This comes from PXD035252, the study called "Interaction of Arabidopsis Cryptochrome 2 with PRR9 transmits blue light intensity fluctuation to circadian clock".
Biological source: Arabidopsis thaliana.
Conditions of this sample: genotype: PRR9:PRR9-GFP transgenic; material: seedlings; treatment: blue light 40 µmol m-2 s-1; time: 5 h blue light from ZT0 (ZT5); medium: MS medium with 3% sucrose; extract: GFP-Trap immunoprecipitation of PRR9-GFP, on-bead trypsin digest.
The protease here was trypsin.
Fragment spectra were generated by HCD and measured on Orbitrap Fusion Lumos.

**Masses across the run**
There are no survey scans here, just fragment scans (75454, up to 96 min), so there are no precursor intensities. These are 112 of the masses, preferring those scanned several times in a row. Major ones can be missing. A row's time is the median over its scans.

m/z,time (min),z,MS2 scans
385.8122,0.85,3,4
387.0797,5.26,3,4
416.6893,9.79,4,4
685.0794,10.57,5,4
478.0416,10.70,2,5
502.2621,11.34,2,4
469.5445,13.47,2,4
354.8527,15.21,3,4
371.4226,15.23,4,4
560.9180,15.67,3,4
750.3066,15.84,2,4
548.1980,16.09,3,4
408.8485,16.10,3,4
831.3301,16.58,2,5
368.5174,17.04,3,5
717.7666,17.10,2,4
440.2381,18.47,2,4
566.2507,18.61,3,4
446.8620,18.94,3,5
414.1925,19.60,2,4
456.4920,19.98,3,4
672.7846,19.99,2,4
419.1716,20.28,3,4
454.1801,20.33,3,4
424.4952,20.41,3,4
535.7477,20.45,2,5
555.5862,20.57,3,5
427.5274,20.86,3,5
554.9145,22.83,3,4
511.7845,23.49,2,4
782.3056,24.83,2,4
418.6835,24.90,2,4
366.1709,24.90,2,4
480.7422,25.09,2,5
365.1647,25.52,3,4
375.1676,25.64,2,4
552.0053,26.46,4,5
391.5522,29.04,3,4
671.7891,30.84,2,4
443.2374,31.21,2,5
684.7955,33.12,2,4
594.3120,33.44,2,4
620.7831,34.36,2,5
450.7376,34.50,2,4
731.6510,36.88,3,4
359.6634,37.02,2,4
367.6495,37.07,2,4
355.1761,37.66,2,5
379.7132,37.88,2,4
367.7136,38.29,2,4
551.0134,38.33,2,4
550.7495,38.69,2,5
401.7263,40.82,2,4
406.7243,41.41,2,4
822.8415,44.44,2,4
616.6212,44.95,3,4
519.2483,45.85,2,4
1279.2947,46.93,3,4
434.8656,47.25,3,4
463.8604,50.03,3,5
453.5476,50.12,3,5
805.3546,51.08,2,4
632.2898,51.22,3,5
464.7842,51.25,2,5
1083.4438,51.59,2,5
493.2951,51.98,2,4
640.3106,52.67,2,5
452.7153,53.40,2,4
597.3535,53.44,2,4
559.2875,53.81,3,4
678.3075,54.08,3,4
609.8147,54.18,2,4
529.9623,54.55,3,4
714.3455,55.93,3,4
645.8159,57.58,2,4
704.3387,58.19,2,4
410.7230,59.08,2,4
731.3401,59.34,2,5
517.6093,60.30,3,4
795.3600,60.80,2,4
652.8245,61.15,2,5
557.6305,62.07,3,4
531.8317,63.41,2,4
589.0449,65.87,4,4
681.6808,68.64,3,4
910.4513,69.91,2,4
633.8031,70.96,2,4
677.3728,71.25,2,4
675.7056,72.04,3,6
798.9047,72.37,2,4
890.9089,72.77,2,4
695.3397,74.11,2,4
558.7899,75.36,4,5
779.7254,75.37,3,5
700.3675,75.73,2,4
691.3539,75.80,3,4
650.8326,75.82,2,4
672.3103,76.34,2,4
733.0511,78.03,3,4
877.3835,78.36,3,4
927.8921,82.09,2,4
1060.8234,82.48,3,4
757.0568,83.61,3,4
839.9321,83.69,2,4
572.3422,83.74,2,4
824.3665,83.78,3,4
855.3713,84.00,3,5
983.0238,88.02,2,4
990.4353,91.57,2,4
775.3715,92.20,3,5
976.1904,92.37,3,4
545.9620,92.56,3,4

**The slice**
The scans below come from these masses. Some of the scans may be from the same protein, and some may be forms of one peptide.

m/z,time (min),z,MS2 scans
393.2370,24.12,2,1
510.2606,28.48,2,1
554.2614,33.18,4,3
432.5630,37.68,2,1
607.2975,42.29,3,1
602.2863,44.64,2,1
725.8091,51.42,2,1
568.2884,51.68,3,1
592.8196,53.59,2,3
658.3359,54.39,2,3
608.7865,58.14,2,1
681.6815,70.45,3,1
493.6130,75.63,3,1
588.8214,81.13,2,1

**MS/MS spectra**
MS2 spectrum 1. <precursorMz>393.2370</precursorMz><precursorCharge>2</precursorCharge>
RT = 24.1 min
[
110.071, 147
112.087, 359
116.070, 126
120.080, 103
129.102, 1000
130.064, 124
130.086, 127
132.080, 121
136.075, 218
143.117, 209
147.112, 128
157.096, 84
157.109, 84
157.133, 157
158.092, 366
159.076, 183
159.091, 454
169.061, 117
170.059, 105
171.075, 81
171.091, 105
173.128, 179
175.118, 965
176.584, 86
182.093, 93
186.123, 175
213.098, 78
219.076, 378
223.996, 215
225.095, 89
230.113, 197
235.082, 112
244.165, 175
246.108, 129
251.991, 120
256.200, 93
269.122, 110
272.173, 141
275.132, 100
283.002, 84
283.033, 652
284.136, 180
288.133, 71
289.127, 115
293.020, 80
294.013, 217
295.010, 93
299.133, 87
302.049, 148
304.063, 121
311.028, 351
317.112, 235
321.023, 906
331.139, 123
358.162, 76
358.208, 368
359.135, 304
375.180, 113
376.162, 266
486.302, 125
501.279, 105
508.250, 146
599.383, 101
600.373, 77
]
Best candidate: no reliable match

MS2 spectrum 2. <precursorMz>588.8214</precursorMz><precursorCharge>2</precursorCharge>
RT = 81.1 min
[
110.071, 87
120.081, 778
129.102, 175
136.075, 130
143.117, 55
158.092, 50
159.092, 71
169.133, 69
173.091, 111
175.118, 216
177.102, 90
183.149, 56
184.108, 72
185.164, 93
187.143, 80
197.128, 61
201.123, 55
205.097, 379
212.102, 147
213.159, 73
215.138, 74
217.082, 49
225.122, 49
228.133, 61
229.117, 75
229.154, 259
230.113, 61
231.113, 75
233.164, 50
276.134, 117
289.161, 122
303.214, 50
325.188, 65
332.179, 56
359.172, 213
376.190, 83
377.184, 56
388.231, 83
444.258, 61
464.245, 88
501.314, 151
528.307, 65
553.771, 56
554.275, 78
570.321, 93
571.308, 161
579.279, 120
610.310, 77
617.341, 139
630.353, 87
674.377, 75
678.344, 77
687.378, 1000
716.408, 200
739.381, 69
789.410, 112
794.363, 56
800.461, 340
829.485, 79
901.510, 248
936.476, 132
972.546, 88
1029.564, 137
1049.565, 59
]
Best candidate: FGATLGELVGGR (99%)
Source protein: Acyl-coenzyme A oxidase 2, peroxisomal (ACX2, O65201)
Ion assignments:
[
110.071, 87 ?
120.081, 778 immonium F
129.102, 175 ?
136.075, 130 ?
143.117, 55 ?
158.092, 50 y1-NH3
159.092, 71 ?
169.133, 69 ?
173.091, 111 internal AT
175.118, 216 y1
177.102, 90 a2
183.149, 56 ?
184.108, 72 ?
185.164, 93 internal LV-CO
187.143, 80 internal TL-CO
197.128, 61 internal TL-H2O
201.123, 55 ?
205.097, 379 b2
212.102, 147 internal GAT-H2O
213.159, 73 internal LV
215.138, 74 internal TL
217.082, 49 ?
225.122, 49 ?
228.133, 61 ?
229.117, 75 ?
229.154, 259 ?
230.113, 61 internal GAT
231.113, 75 ?
233.164, 50 ?
276.134, 117 b3
289.161, 122 y3
303.214, 50 ?
325.188, 65 ?
332.179, 56 ?
359.172, 213 b4-H2O
376.190, 83 ?
377.184, 56 b4
388.231, 83 y4
444.258, 61 ?
464.245, 88 ?
501.314, 151 y5
528.307, 65 ?
553.771, 56 ?
554.275, 78 ?
570.321, 93 ?
571.308, 161 ?
579.279, 120 ?
610.310, 77 ?
617.341, 139 ?
630.353, 87 y6
674.377, 75 ?
678.344, 77 ?
687.378, 1000 y7
716.408, 200 ?
739.381, 69 ?
789.410, 112 b8
794.363, 56 ?
800.461, 340 y8
829.485, 79 ?
901.510, 248 y9
936.476, 132 ?
972.546, 88 y10
1029.564, 137 y11
1049.565, 59 ?
]

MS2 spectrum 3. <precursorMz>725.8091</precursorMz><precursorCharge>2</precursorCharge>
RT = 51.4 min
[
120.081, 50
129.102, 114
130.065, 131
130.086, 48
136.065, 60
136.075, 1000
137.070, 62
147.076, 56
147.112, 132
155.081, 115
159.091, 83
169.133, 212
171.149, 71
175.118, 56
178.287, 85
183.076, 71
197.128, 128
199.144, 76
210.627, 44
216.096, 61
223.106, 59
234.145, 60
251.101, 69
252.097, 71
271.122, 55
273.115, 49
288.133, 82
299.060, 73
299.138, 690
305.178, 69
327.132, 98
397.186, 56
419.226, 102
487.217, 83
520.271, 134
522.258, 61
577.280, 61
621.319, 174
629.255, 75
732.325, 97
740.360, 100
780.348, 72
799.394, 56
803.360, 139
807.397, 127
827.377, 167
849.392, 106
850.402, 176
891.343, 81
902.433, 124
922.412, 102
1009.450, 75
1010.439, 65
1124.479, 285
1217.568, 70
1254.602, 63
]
Best candidate: YYSDDWTTNASK (99%)
Source protein: Coatomer subunit zeta (C24_LOCUS17342, A0A5S9XQI3)
Ion assignments:
[
120.081, 50 ?
129.102, 114 y1-H2O
130.065, 131 ?
130.086, 48 y1-NH3
136.065, 60 ?
136.075, 1000 immonium Y
137.070, 62 ?
147.076, 56 ?
147.112, 132 y1
155.081, 115 ?
159.091, 83 immonium W
169.133, 212 ?
171.149, 71 ?
175.118, 56 ?
178.287, 85 ?
183.076, 71 ?
197.128, 128 ?
199.144, 76 ?
210.627, 44 ?
216.096, 61 internal TN
223.106, 59 internal YS-CO
234.145, 60 y2
251.101, 69 internal YS
252.097, 71 ?
271.122, 55 ?
273.115, 49 ?
288.133, 82 internal WT
299.060, 73 ?
299.138, 690 a2
305.178, 69 y3
327.132, 98 b2
397.186, 56 ?
419.226, 102 y4
487.217, 83 ?
520.271, 134 y5
522.258, 61 ?
577.280, 61 ?
621.319, 174 y6
629.255, 75 ?
732.325, 97 ?
740.360, 100 ?
780.348, 72 ?
799.394, 56 ?
803.360, 139 ?
807.397, 127 y7
827.377, 167 ?
849.392, 106 ?
850.402, 176 ?
891.343, 81 ?
902.433, 124 ?
922.412, 102 y8
1009.450, 75 ?
1010.439, 65 ?
1124.479, 285 y10
1217.568, 70 ?
1254.602, 63 ?
]

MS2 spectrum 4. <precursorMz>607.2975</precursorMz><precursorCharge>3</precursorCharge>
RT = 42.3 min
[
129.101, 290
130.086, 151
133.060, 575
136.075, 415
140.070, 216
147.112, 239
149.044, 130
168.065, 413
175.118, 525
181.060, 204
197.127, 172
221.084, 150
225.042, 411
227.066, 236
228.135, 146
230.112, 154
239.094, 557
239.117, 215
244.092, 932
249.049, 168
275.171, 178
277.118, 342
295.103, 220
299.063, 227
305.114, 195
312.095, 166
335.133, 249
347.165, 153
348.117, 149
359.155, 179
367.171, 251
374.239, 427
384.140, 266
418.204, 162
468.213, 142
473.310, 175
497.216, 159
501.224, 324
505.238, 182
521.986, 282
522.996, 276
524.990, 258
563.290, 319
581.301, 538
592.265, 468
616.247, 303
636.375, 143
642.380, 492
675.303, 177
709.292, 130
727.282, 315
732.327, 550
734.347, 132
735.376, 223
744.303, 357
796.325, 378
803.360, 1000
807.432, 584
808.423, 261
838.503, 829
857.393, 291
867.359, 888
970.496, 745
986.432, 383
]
Best candidate: THQTLPGVEIQDC(cam)GHK (99%)
Source protein: Acyl-coenzyme A oxidase 2, peroxisomal (ACX2, O65201)
Ion assignments:
[
129.101, 290 y1-H2O
130.086, 151 y1-NH3
133.060, 575 ?
136.075, 415 ?
140.070, 216 ?
147.112, 239 y1
149.044, 130 ?
168.065, 413 ?
175.118, 525 ?
181.060, 204 ?
197.127, 172 ?
221.084, 150 ?
225.042, 411 ?
227.066, 236 ?
228.135, 146 ?
230.112, 154 ?
239.094, 557 ?
239.117, 215 b2
244.092, 932 ?
249.049, 168 ?
275.171, 178 ?
277.118, 342 ?
295.103, 220 ?
299.063, 227 ?
305.114, 195 ?
312.095, 166 ?
335.133, 249 ?
347.165, 153 ?
348.117, 149 ?
359.155, 179 ?
367.171, 251 b3
374.239, 427 ?
384.140, 266 ?
418.204, 162 ?
468.213, 142 b4
473.310, 175 ?
497.216, 159 ?
501.224, 324 y4
505.238, 182 ?
521.986, 282 ?
522.996, 276 ?
524.990, 258 ?
563.290, 319 b5-H2O
581.301, 538 b5
592.265, 468 ?
616.247, 303 y5
636.375, 143 ?
642.380, 492 ?
675.303, 177 ?
709.292, 130 ?
727.282, 315 y6-NH3
732.327, 550 ?
734.347, 132 ?
735.376, 223 b7
744.303, 357 y6
796.325, 378 ?
803.360, 1000 ?
807.432, 584 ?
808.423, 261 ?
838.503, 829 ?
857.393, 291 y7
867.359, 888 ?
970.496, 745 ?
986.432, 383 y8
]

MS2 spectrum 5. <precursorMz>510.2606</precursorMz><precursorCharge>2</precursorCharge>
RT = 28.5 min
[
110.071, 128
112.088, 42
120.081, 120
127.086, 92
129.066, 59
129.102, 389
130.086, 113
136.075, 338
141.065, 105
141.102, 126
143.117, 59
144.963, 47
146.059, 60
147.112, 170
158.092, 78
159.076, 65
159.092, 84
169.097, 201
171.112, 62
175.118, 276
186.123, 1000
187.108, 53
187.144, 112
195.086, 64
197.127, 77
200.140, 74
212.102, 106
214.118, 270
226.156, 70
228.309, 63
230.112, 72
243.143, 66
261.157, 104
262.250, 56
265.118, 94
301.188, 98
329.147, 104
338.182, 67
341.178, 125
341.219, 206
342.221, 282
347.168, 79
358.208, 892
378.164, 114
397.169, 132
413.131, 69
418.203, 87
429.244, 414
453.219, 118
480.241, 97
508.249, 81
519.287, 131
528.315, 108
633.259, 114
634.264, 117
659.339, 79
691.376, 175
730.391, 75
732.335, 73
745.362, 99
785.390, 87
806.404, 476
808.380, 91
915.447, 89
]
Best candidate: NVDYVAPNK (99%)
Source protein: Acyl-coenzyme A oxidase 2, peroxisomal (ACX2, O65201)
Ion assignments:
[
110.071, 128 ?
112.088, 42 ?
120.081, 120 ?
127.086, 92 ?
129.066, 59 ?
129.102, 389 y1-H2O
130.086, 113 y1-NH3
136.075, 338 immonium Y
141.065, 105 ?
141.102, 126 internal AP-CO
143.117, 59 internal VA-CO
144.963, 47 ?
146.059, 60 ?
147.112, 170 y1
158.092, 78 ?
159.076, 65 ?
159.092, 84 ?
169.097, 201 internal AP
171.112, 62 internal VA
175.118, 276 ?
186.123, 1000 a2
187.108, 53 ?
187.144, 112 ?
195.086, 64 ?
197.127, 77 ?
200.140, 74 ?
212.102, 106 internal PN
214.118, 270 b2
226.156, 70 ?
228.309, 63 ?
230.112, 72 ?
243.143, 66 y2-H2O
261.157, 104 y2
262.250, 56 ?
265.118, 94 ?
301.188, 98 ?
329.147, 104 b3
338.182, 67 ?
341.178, 125 y3-NH3
341.219, 206 ?
342.221, 282 ?
347.168, 79 ?
358.208, 892 y3
378.164, 114 internal VDY
397.169, 132 ?
413.131, 69 ?
418.203, 87 ?
429.244, 414 y4
453.219, 118 ?
480.241, 97 ?
508.249, 81 ?
519.287, 131 ?
528.315, 108 y5
633.259, 114 ?
634.264, 117 ?
659.339, 79 ?
691.376, 175 y6
730.391, 75 ?
732.335, 73 ?
745.362, 99 ?
785.390, 87 ?
806.404, 476 y7
808.380, 91 ?
915.447, 89 ?
]

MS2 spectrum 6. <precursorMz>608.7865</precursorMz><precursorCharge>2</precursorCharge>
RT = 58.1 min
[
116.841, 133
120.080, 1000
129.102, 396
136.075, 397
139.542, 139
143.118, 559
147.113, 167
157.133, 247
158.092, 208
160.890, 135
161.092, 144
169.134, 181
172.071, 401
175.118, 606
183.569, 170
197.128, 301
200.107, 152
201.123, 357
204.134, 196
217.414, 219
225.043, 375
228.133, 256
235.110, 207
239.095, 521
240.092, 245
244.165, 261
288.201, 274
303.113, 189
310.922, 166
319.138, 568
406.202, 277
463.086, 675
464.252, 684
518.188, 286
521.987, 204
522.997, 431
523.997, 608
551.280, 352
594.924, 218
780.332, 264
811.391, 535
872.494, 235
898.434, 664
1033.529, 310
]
Best candidate: NGFSPYSPYGK (99%)
Source protein: DEAD-box ATP-dependent RNA helicase 51 (RH51, Q9LIH9)
Ion assignments:
[
116.841, 133 ?
120.080, 1000 immonium F
129.102, 396 y1-H2O
136.075, 397 immonium Y
139.542, 139 ?
143.118, 559 ?
147.113, 167 y1
157.133, 247 ?
158.092, 208 ?
160.890, 135 ?
161.092, 144 ?
169.134, 181 ?
172.071, 401 b2
175.118, 606 ?
183.569, 170 ?
197.128, 301 ?
200.107, 152 ?
201.123, 357 ?
204.134, 196 y2
217.414, 219 ?
225.043, 375 ?
228.133, 256 ?
235.110, 207 ?
239.095, 521 ?
240.092, 245 ?
244.165, 261 ?
288.201, 274 ?
303.113, 189 ?
310.922, 166 ?
319.138, 568 b3
406.202, 277 y7++
463.086, 675 ?
464.252, 684 y4
518.188, 286 ?
521.987, 204 ?
522.997, 431 ?
523.997, 608 ?
551.280, 352 y5
594.924, 218 ?
780.332, 264 ?
811.391, 535 y7
872.494, 235 ?
898.434, 664 y8
1033.529, 310 ?
]

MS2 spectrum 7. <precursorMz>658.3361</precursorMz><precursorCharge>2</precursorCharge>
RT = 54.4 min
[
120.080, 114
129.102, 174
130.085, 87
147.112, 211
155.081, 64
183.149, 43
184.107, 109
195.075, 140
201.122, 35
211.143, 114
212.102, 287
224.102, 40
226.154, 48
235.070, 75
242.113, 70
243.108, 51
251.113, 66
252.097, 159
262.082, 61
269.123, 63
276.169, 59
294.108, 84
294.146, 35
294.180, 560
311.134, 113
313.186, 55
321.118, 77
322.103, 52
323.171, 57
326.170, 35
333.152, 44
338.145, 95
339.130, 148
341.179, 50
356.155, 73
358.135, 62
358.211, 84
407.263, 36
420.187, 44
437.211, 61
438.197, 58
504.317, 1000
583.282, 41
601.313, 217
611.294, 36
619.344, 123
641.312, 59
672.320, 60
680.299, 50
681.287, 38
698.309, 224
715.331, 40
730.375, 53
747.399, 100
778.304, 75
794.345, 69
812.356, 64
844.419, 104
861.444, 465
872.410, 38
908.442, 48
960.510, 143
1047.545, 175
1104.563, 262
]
Best candidate: NPGSVNQDPIFK (99%)
Source protein: Chlorophyll a-b binding protein 4, chloroplastic (LHCA4, P27521)
Ion assignments:
[
120.080, 114 immonium F
129.102, 174 y1-H2O
130.085, 87 y1-NH3
147.112, 211 y1
155.081, 64 internal PG
183.149, 43 internal PI-CO
184.107, 109 a2
195.075, 140 b2-NH3
201.122, 35 ?
211.143, 114 internal PI
212.102, 287 b2
224.102, 40 internal PGS-H2O
226.154, 48 ?
235.070, 75 ?
242.113, 70 internal PGS
243.108, 51 internal NQ
251.113, 66 b3-H2O
252.097, 159 b3-NH3
262.082, 61 ?
269.123, 63 b3
276.169, 59 y2-H2O
294.108, 84 ?
294.146, 35 ?
294.180, 560 y2
311.134, 113 ?
313.186, 55 ?
321.118, 77 ?
322.103, 52 ?
323.171, 57 ?
326.170, 35 internal DPI
333.152, 44 ?
338.145, 95 b4-H2O
339.130, 148 b4-NH3
341.179, 50 internal PGSV
356.155, 73 b4
358.135, 62 internal NQD
358.211, 84 internal PIF
407.263, 36 y3
420.187, 44 ?
437.211, 61 b5-H2O
438.197, 58 b5-NH3
504.317, 1000 y4
583.282, 41 internal PGSVNQ
601.313, 217 y11++
611.294, 36 ?
619.344, 123 y5
641.312, 59 ?
672.320, 60 ?
680.299, 50 b7-NH3
681.287, 38 ?
698.309, 224 ?
715.331, 40 ?
730.375, 53 y6-NH3
747.399, 100 y6
778.304, 75 ?
794.345, 69 b8-H2O
812.356, 64 b8
844.419, 104 y7-NH3
861.444, 465 y7
872.410, 38 ?
908.442, 48 ?
960.510, 143 y8
1047.545, 175 y9
1104.563, 262 y10
]

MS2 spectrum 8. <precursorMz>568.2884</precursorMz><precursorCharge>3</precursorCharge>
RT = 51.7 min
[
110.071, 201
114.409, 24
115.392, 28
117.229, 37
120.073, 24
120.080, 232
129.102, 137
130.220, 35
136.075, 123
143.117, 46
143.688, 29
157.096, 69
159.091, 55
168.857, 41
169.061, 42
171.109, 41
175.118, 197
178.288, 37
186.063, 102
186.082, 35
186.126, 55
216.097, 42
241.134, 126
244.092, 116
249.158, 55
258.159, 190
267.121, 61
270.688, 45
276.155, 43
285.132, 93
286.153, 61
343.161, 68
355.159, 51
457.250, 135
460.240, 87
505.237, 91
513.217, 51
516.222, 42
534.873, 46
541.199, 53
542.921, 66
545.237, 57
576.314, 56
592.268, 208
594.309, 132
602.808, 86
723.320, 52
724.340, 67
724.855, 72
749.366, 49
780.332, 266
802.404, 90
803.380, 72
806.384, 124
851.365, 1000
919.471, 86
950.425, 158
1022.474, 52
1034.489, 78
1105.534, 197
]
Best candidate: VGVNEVADLGSKEEEK (99%)
Source protein: Protein MOS2 (MOS2, Q9C801)
Ion assignments:
[
110.071, 201 ?
114.409, 24 ?
115.392, 28 ?
117.229, 37 ?
120.073, 24 ?
120.080, 232 ?
129.102, 137 a2
130.220, 35 ?
136.075, 123 ?
143.117, 46 ?
143.688, 29 ?
157.096, 69 b2
159.091, 55 ?
168.857, 41 ?
169.061, 42 ?
171.109, 41 ?
175.118, 197 ?
178.288, 37 ?
186.063, 102 ?
186.082, 35 ?
186.126, 55 ?
216.097, 42 ?
241.134, 126 ?
244.092, 116 ?
249.158, 55 ?
258.159, 190 ?
267.121, 61 ?
270.688, 45 ?
276.155, 43 y2
285.132, 93 ?
286.153, 61 ?
343.161, 68 internal VNE
355.159, 51 ?
457.250, 135 ?
460.240, 87 y8++
505.237, 91 ?
513.217, 51 ?
516.222, 42 y4-H2O
534.873, 46 ?
541.199, 53 ?
542.921, 66 ?
545.237, 57 ?
576.314, 56 b12-H2O++
592.268, 208 ?
594.309, 132 ?
602.808, 86 y11++
723.320, 52 ?
724.340, 67 y13++
724.855, 72 ?
749.366, 49 y6
780.332, 266 ?
802.404, 90 y15++
803.380, 72 ?
806.384, 124 y7
851.365, 1000 ?
919.471, 86 y8
950.425, 158 ?
1022.474, 52 ?
1034.489, 78 y9
1105.534, 197 y10
]

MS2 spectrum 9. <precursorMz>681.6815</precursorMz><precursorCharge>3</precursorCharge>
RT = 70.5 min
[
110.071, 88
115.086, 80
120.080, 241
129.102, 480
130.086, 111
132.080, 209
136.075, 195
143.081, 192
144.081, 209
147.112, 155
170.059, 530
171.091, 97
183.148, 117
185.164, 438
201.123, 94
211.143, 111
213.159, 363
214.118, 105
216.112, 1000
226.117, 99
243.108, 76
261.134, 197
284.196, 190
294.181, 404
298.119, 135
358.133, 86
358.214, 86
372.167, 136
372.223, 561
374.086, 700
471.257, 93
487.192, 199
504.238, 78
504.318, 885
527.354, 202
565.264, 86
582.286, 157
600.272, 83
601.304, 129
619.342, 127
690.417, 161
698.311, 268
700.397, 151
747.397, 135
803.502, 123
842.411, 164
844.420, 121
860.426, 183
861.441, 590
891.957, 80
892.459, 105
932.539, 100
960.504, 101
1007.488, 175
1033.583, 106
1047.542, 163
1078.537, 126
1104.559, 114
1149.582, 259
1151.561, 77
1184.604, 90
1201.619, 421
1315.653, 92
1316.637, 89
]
Against scan 7, the neutral mass is about 727.37 Da heavier. Shared peaks include scan 7's y4, y5, y6, y7, y8, y9, y10 and y11++.
Best candidate: (cam)-WQDIKNPGSVNQDPIFK (70%)
Source protein: Chlorophyll a-b binding protein 4, chloroplastic (LHCA4, P27521), if the peptide is right
Ion assignments:
[
110.071, 88 ?
115.086, 80 ?
120.080, 241 immonium F
129.102, 480 y1-H2O
130.086, 111 y1-NH3
132.080, 209 ?
136.075, 195 ?
143.081, 192 ?
144.081, 209 ?
147.112, 155 y1
170.059, 530 ?
171.091, 97 ?
183.148, 117 internal PI-CO
185.164, 438 ?
201.123, 94 ?
211.143, 111 internal PI
213.159, 363 ?
214.118, 105 internal VN
216.112, 1000 a1
226.117, 99 ?
243.108, 76 internal NQ
261.134, 197 ?
284.196, 190 ?
294.181, 404 y2
298.119, 135 ?
358.133, 86 internal NQD
358.214, 86 internal PIF
372.167, 136 b2
372.223, 561 ?
374.086, 700 ?
471.257, 93 internal DIKN
487.192, 199 b3
504.238, 78 ?
504.318, 885 y4
527.354, 202 ?
565.264, 86 ?
582.286, 157 ?
600.272, 83 b4
601.304, 129 y11++
619.342, 127 y5
690.417, 161 ?
698.311, 268 ?
700.397, 151 ?
747.397, 135 y6
803.502, 123 ?
842.411, 164 b6
844.420, 121 y7-NH3
860.426, 183 ?
861.441, 590 y7
891.957, 80 y16-NH3++
892.459, 105 y16-NH3++ 13C
932.539, 100 ?
960.504, 101 y8
1007.488, 175 ?
1033.583, 106 ?
1047.542, 163 y9
1078.537, 126 ?
1104.559, 114 y10
1149.582, 259 ?
1151.561, 77 ?
1184.604, 90 y11-NH3
1201.619, 421 y11
1315.653, 92 y12
1316.637, 89 ?
]

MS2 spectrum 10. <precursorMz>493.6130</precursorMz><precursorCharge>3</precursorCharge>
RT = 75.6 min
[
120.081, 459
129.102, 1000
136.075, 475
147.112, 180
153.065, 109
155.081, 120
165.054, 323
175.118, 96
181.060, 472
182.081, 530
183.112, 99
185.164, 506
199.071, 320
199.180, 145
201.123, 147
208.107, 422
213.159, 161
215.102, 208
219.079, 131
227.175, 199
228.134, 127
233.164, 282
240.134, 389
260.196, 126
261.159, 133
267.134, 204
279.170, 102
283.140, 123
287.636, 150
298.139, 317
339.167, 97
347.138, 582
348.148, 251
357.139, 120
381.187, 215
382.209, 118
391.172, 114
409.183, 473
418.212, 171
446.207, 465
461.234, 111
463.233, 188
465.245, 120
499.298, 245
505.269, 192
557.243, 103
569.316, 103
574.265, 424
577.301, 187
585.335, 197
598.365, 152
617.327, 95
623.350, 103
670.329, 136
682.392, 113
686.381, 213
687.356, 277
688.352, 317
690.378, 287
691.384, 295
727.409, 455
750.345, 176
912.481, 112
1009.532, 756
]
Best candidate: IVEKPGSDFFVIK (99%)
Source protein: Protein MOS2 (MOS2, Q9C801)
Ion assignments:
[
120.081, 459 immonium F
129.102, 1000 y1-H2O
136.075, 475 ?
147.112, 180 y1
153.065, 109 ?
155.081, 120 ?
165.054, 323 ?
175.118, 96 ?
181.060, 472 ?
182.081, 530 ?
183.112, 99 ?
185.164, 506 a2
199.071, 320 ?
199.180, 145 ?
201.123, 147 ?
208.107, 422 ?
213.159, 161 b2
215.102, 208 ?
219.079, 131 ?
227.175, 199 ?
228.134, 127 ?
233.164, 282 ?
240.134, 389 ?
260.196, 126 y2
261.159, 133 ?
267.134, 204 ?
279.170, 102 ?
283.140, 123 ?
287.636, 150 ?
298.139, 317 ?
339.167, 97 ?
347.138, 582 ?
348.148, 251 ?
357.139, 120 ?
381.187, 215 ?
382.209, 118 ?
391.172, 114 ?
409.183, 473 ?
418.212, 171 ?
446.207, 465 ?
461.234, 111 ?
463.233, 188 ?
465.245, 120 ?
499.298, 245 ?
505.269, 192 y9++
557.243, 103 ?
569.316, 103 y10++
574.265, 424 ?
577.301, 187 ?
585.335, 197 ?
598.365, 152 ?
617.327, 95 ?
623.350, 103 ?
670.329, 136 ?
682.392, 113 ?
686.381, 213 ?
687.356, 277 ?
688.352, 317 ?
690.378, 287 ?
691.384, 295 ?
727.409, 455 ?
750.345, 176 ?
912.481, 112 y8
1009.532, 756 y9
]

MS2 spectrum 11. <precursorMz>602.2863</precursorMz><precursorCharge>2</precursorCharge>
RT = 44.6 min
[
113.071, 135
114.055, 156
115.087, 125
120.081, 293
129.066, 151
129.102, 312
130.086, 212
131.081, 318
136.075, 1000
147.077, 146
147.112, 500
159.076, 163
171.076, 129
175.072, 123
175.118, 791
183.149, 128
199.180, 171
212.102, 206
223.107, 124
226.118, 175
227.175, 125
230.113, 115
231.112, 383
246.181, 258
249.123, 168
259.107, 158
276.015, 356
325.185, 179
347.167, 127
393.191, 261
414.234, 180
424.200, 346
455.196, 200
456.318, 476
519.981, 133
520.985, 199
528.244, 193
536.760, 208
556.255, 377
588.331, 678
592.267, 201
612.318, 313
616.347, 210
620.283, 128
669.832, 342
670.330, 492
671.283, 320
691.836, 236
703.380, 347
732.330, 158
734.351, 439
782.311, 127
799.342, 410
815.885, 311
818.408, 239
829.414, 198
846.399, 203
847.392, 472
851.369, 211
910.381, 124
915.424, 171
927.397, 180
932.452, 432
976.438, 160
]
Best candidate: (ac)-AGTNDSC(cam)PLVK (99%)
Source protein: Coatomer subunit zeta (C24_LOCUS17342, A0A5S9XQI3)
Ion assignments:
[
113.071, 135 ?
114.055, 156 b1
115.087, 125 ?
120.081, 293 ?
129.066, 151 ?
129.102, 312 y1-H2O
130.086, 212 y1-NH3
131.081, 318 ?
136.075, 1000 ?
147.077, 146 ?
147.112, 500 y1
159.076, 163 ?
171.076, 129 b2
175.072, 123 ?
175.118, 791 ?
183.149, 128 ?
199.180, 171 ?
212.102, 206 ?
223.107, 124 ?
226.118, 175 ?
227.175, 125 ?
230.113, 115 ?
231.112, 383 ?
246.181, 258 y2
249.123, 168 ?
259.107, 158 ?
276.015, 356 ?
325.185, 179 ?
347.167, 127 ?
393.191, 261 ?
414.234, 180 ?
424.200, 346 ?
455.196, 200 ?
456.318, 476 y4
519.981, 133 ?
520.985, 199 ?
528.244, 193 ?
536.760, 208 y10-H2O++
556.255, 377 ?
588.331, 678 ?
592.267, 201 ?
612.318, 313 ?
616.347, 210 y5
620.283, 128 ?
669.832, 342 ?
670.330, 492 ?
671.283, 320 ?
691.836, 236 ?
703.380, 347 y6
732.330, 158 ?
734.351, 439 ?
782.311, 127 ?
799.342, 410 ?
815.885, 311 ?
818.408, 239 y7
829.414, 198 ?
846.399, 203 ?
847.392, 472 ?
851.369, 211 ?
910.381, 124 ?
915.424, 171 y8-NH3
927.397, 180 ?
932.452, 432 y8
976.438, 160 ?
]

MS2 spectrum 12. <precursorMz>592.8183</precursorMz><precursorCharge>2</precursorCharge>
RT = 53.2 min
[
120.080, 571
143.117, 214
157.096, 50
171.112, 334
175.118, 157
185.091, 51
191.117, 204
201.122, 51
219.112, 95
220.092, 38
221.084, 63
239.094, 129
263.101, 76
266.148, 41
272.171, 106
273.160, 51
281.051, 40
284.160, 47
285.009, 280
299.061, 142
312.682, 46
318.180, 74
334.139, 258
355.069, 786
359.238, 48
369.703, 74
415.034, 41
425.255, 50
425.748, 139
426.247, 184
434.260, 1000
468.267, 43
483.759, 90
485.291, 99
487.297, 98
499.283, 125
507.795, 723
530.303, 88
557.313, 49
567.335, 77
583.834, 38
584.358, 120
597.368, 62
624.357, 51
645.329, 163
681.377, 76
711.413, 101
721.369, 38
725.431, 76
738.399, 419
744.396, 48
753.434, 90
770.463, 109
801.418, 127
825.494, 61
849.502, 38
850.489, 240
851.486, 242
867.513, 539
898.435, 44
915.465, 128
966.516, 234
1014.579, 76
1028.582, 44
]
Best candidate: VGLNGVDNGALR (90%)
Source protein: Acyl-coenzyme A oxidase 2, peroxisomal (ACX2, O65201)
Ion assignments:
[
120.080, 571 ?
143.117, 214 ?
157.096, 50 b2
171.112, 334 ?
175.118, 157 y1
185.091, 51 ?
191.117, 204 ?
201.122, 51 ?
219.112, 95 ?
220.092, 38 ?
221.084, 63 ?
239.094, 129 ?
263.101, 76 ?
266.148, 41 ?
272.171, 106 ?
273.160, 51 ?
281.051, 40 ?
284.160, 47 ?
285.009, 280 ?
299.061, 142 ?
312.682, 46 ?
318.180, 74 ?
334.139, 258 ?
355.069, 786 ?
359.238, 48 y3
369.703, 74 ?
415.034, 41 ?
425.255, 50 ?
425.748, 139 ?
426.247, 184 ?
434.260, 1000 ?
468.267, 43 ?
483.759, 90 ?
485.291, 99 ?
487.297, 98 ?
499.283, 125 ?
507.795, 723 ?
530.303, 88 y5
557.313, 49 ?
567.335, 77 ?
583.834, 38 ?
584.358, 120 ?
597.368, 62 ?
624.357, 51 ?
645.329, 163 y6
681.377, 76 ?
711.413, 101 ?
721.369, 38 ?
725.431, 76 ?
738.399, 419 ?
744.396, 48 y7
753.434, 90 ?
770.463, 109 ?
801.418, 127 y8
825.494, 61 ?
849.502, 38 ?
850.489, 240 ?
851.486, 242 ?
867.513, 539 ?
898.435, 44 y9-NH3
915.465, 128 y9
966.516, 234 ?
1014.579, 76 ?
1028.582, 44 ?
]
Probably co-isolated: AVFPSVVGRPR (2+), giving b2 171.112, y2 272.171, b3 318.180, y4 485.291, y5 584.358, y7 770.463, y8 867.513, y9 1014.579

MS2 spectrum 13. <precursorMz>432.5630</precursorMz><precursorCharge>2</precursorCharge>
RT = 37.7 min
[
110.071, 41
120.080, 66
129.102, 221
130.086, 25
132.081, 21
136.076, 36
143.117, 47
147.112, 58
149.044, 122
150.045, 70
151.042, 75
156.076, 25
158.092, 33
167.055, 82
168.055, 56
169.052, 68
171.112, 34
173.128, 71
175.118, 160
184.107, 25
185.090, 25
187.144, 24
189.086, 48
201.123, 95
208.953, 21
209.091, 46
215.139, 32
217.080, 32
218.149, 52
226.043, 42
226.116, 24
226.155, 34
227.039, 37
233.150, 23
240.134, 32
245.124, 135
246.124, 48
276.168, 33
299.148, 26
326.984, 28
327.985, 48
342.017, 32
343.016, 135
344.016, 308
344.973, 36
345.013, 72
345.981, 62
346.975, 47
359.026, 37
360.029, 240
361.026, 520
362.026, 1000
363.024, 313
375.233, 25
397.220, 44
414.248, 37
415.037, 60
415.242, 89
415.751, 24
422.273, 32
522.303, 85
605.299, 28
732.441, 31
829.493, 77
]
Best candidate: unidentified

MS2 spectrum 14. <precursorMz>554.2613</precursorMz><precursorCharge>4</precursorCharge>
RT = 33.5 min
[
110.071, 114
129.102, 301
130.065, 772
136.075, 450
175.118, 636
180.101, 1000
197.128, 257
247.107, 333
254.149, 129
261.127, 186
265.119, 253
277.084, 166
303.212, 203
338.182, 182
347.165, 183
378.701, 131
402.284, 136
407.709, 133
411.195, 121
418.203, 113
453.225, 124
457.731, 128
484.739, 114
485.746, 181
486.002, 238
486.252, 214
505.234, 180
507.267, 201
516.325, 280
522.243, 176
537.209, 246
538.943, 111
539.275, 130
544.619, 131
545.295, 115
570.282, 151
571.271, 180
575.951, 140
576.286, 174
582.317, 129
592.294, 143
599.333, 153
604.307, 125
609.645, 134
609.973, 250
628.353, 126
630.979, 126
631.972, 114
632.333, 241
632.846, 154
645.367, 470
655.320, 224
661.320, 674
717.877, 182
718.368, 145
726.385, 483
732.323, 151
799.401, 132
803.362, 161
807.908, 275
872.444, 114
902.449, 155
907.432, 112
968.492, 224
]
Best candidate: no reliable match

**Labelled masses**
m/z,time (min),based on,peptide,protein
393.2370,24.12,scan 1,unknown,-
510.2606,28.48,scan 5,NVDYVAPNK,ACX2
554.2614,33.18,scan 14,unknown,-
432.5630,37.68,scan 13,unknown,-
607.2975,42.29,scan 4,THQTLPGVEIQDC(cam)GHK,ACX2
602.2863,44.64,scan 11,(ac)-AGTNDSC(cam)PLVK,Coatomer subunit zeta (A0A5S9XQI3)
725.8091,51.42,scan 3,YYSDDWTTNASK,Coatomer subunit zeta (A0A5S9XQI3)
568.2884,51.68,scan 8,VGVNEVADLGSKEEEK,MOS2
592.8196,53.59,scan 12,VGLNGVDNGALR,ACX2
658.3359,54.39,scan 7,NPGSVNQDPIFK,LHCA4
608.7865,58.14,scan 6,NGFSPYSPYGK,RH51
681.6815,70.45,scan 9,(cam)-WQDIKNPGSVNQDPIFK (uncertain),"LHCA4, if the peptide is right"
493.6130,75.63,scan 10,IVEKPGSDFFVIK,MOS2
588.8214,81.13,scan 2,FGATLGELVGGR,ACX2

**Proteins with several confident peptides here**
- Scans 2, 4, 5 and 12: 4 peptides of Acyl-coenzyme A oxidase 2, peroxisomal (ACX2, O65201). These scans cover residues 267-294, 329-340 and 631-639 of its 692 residues.
- Scans 3 and 11: 2 peptides of Coatomer subunit zeta (C24_LOCUS17342, A0A5S9XQI3). These scans cover residues 2-12 and 28-39 of its 181 residues.
- Scans 8 and 10: 2 peptides of Protein MOS2 (MOS2, Q9C801). These scans cover residues 252-264 and 274-289 of its 462 residues.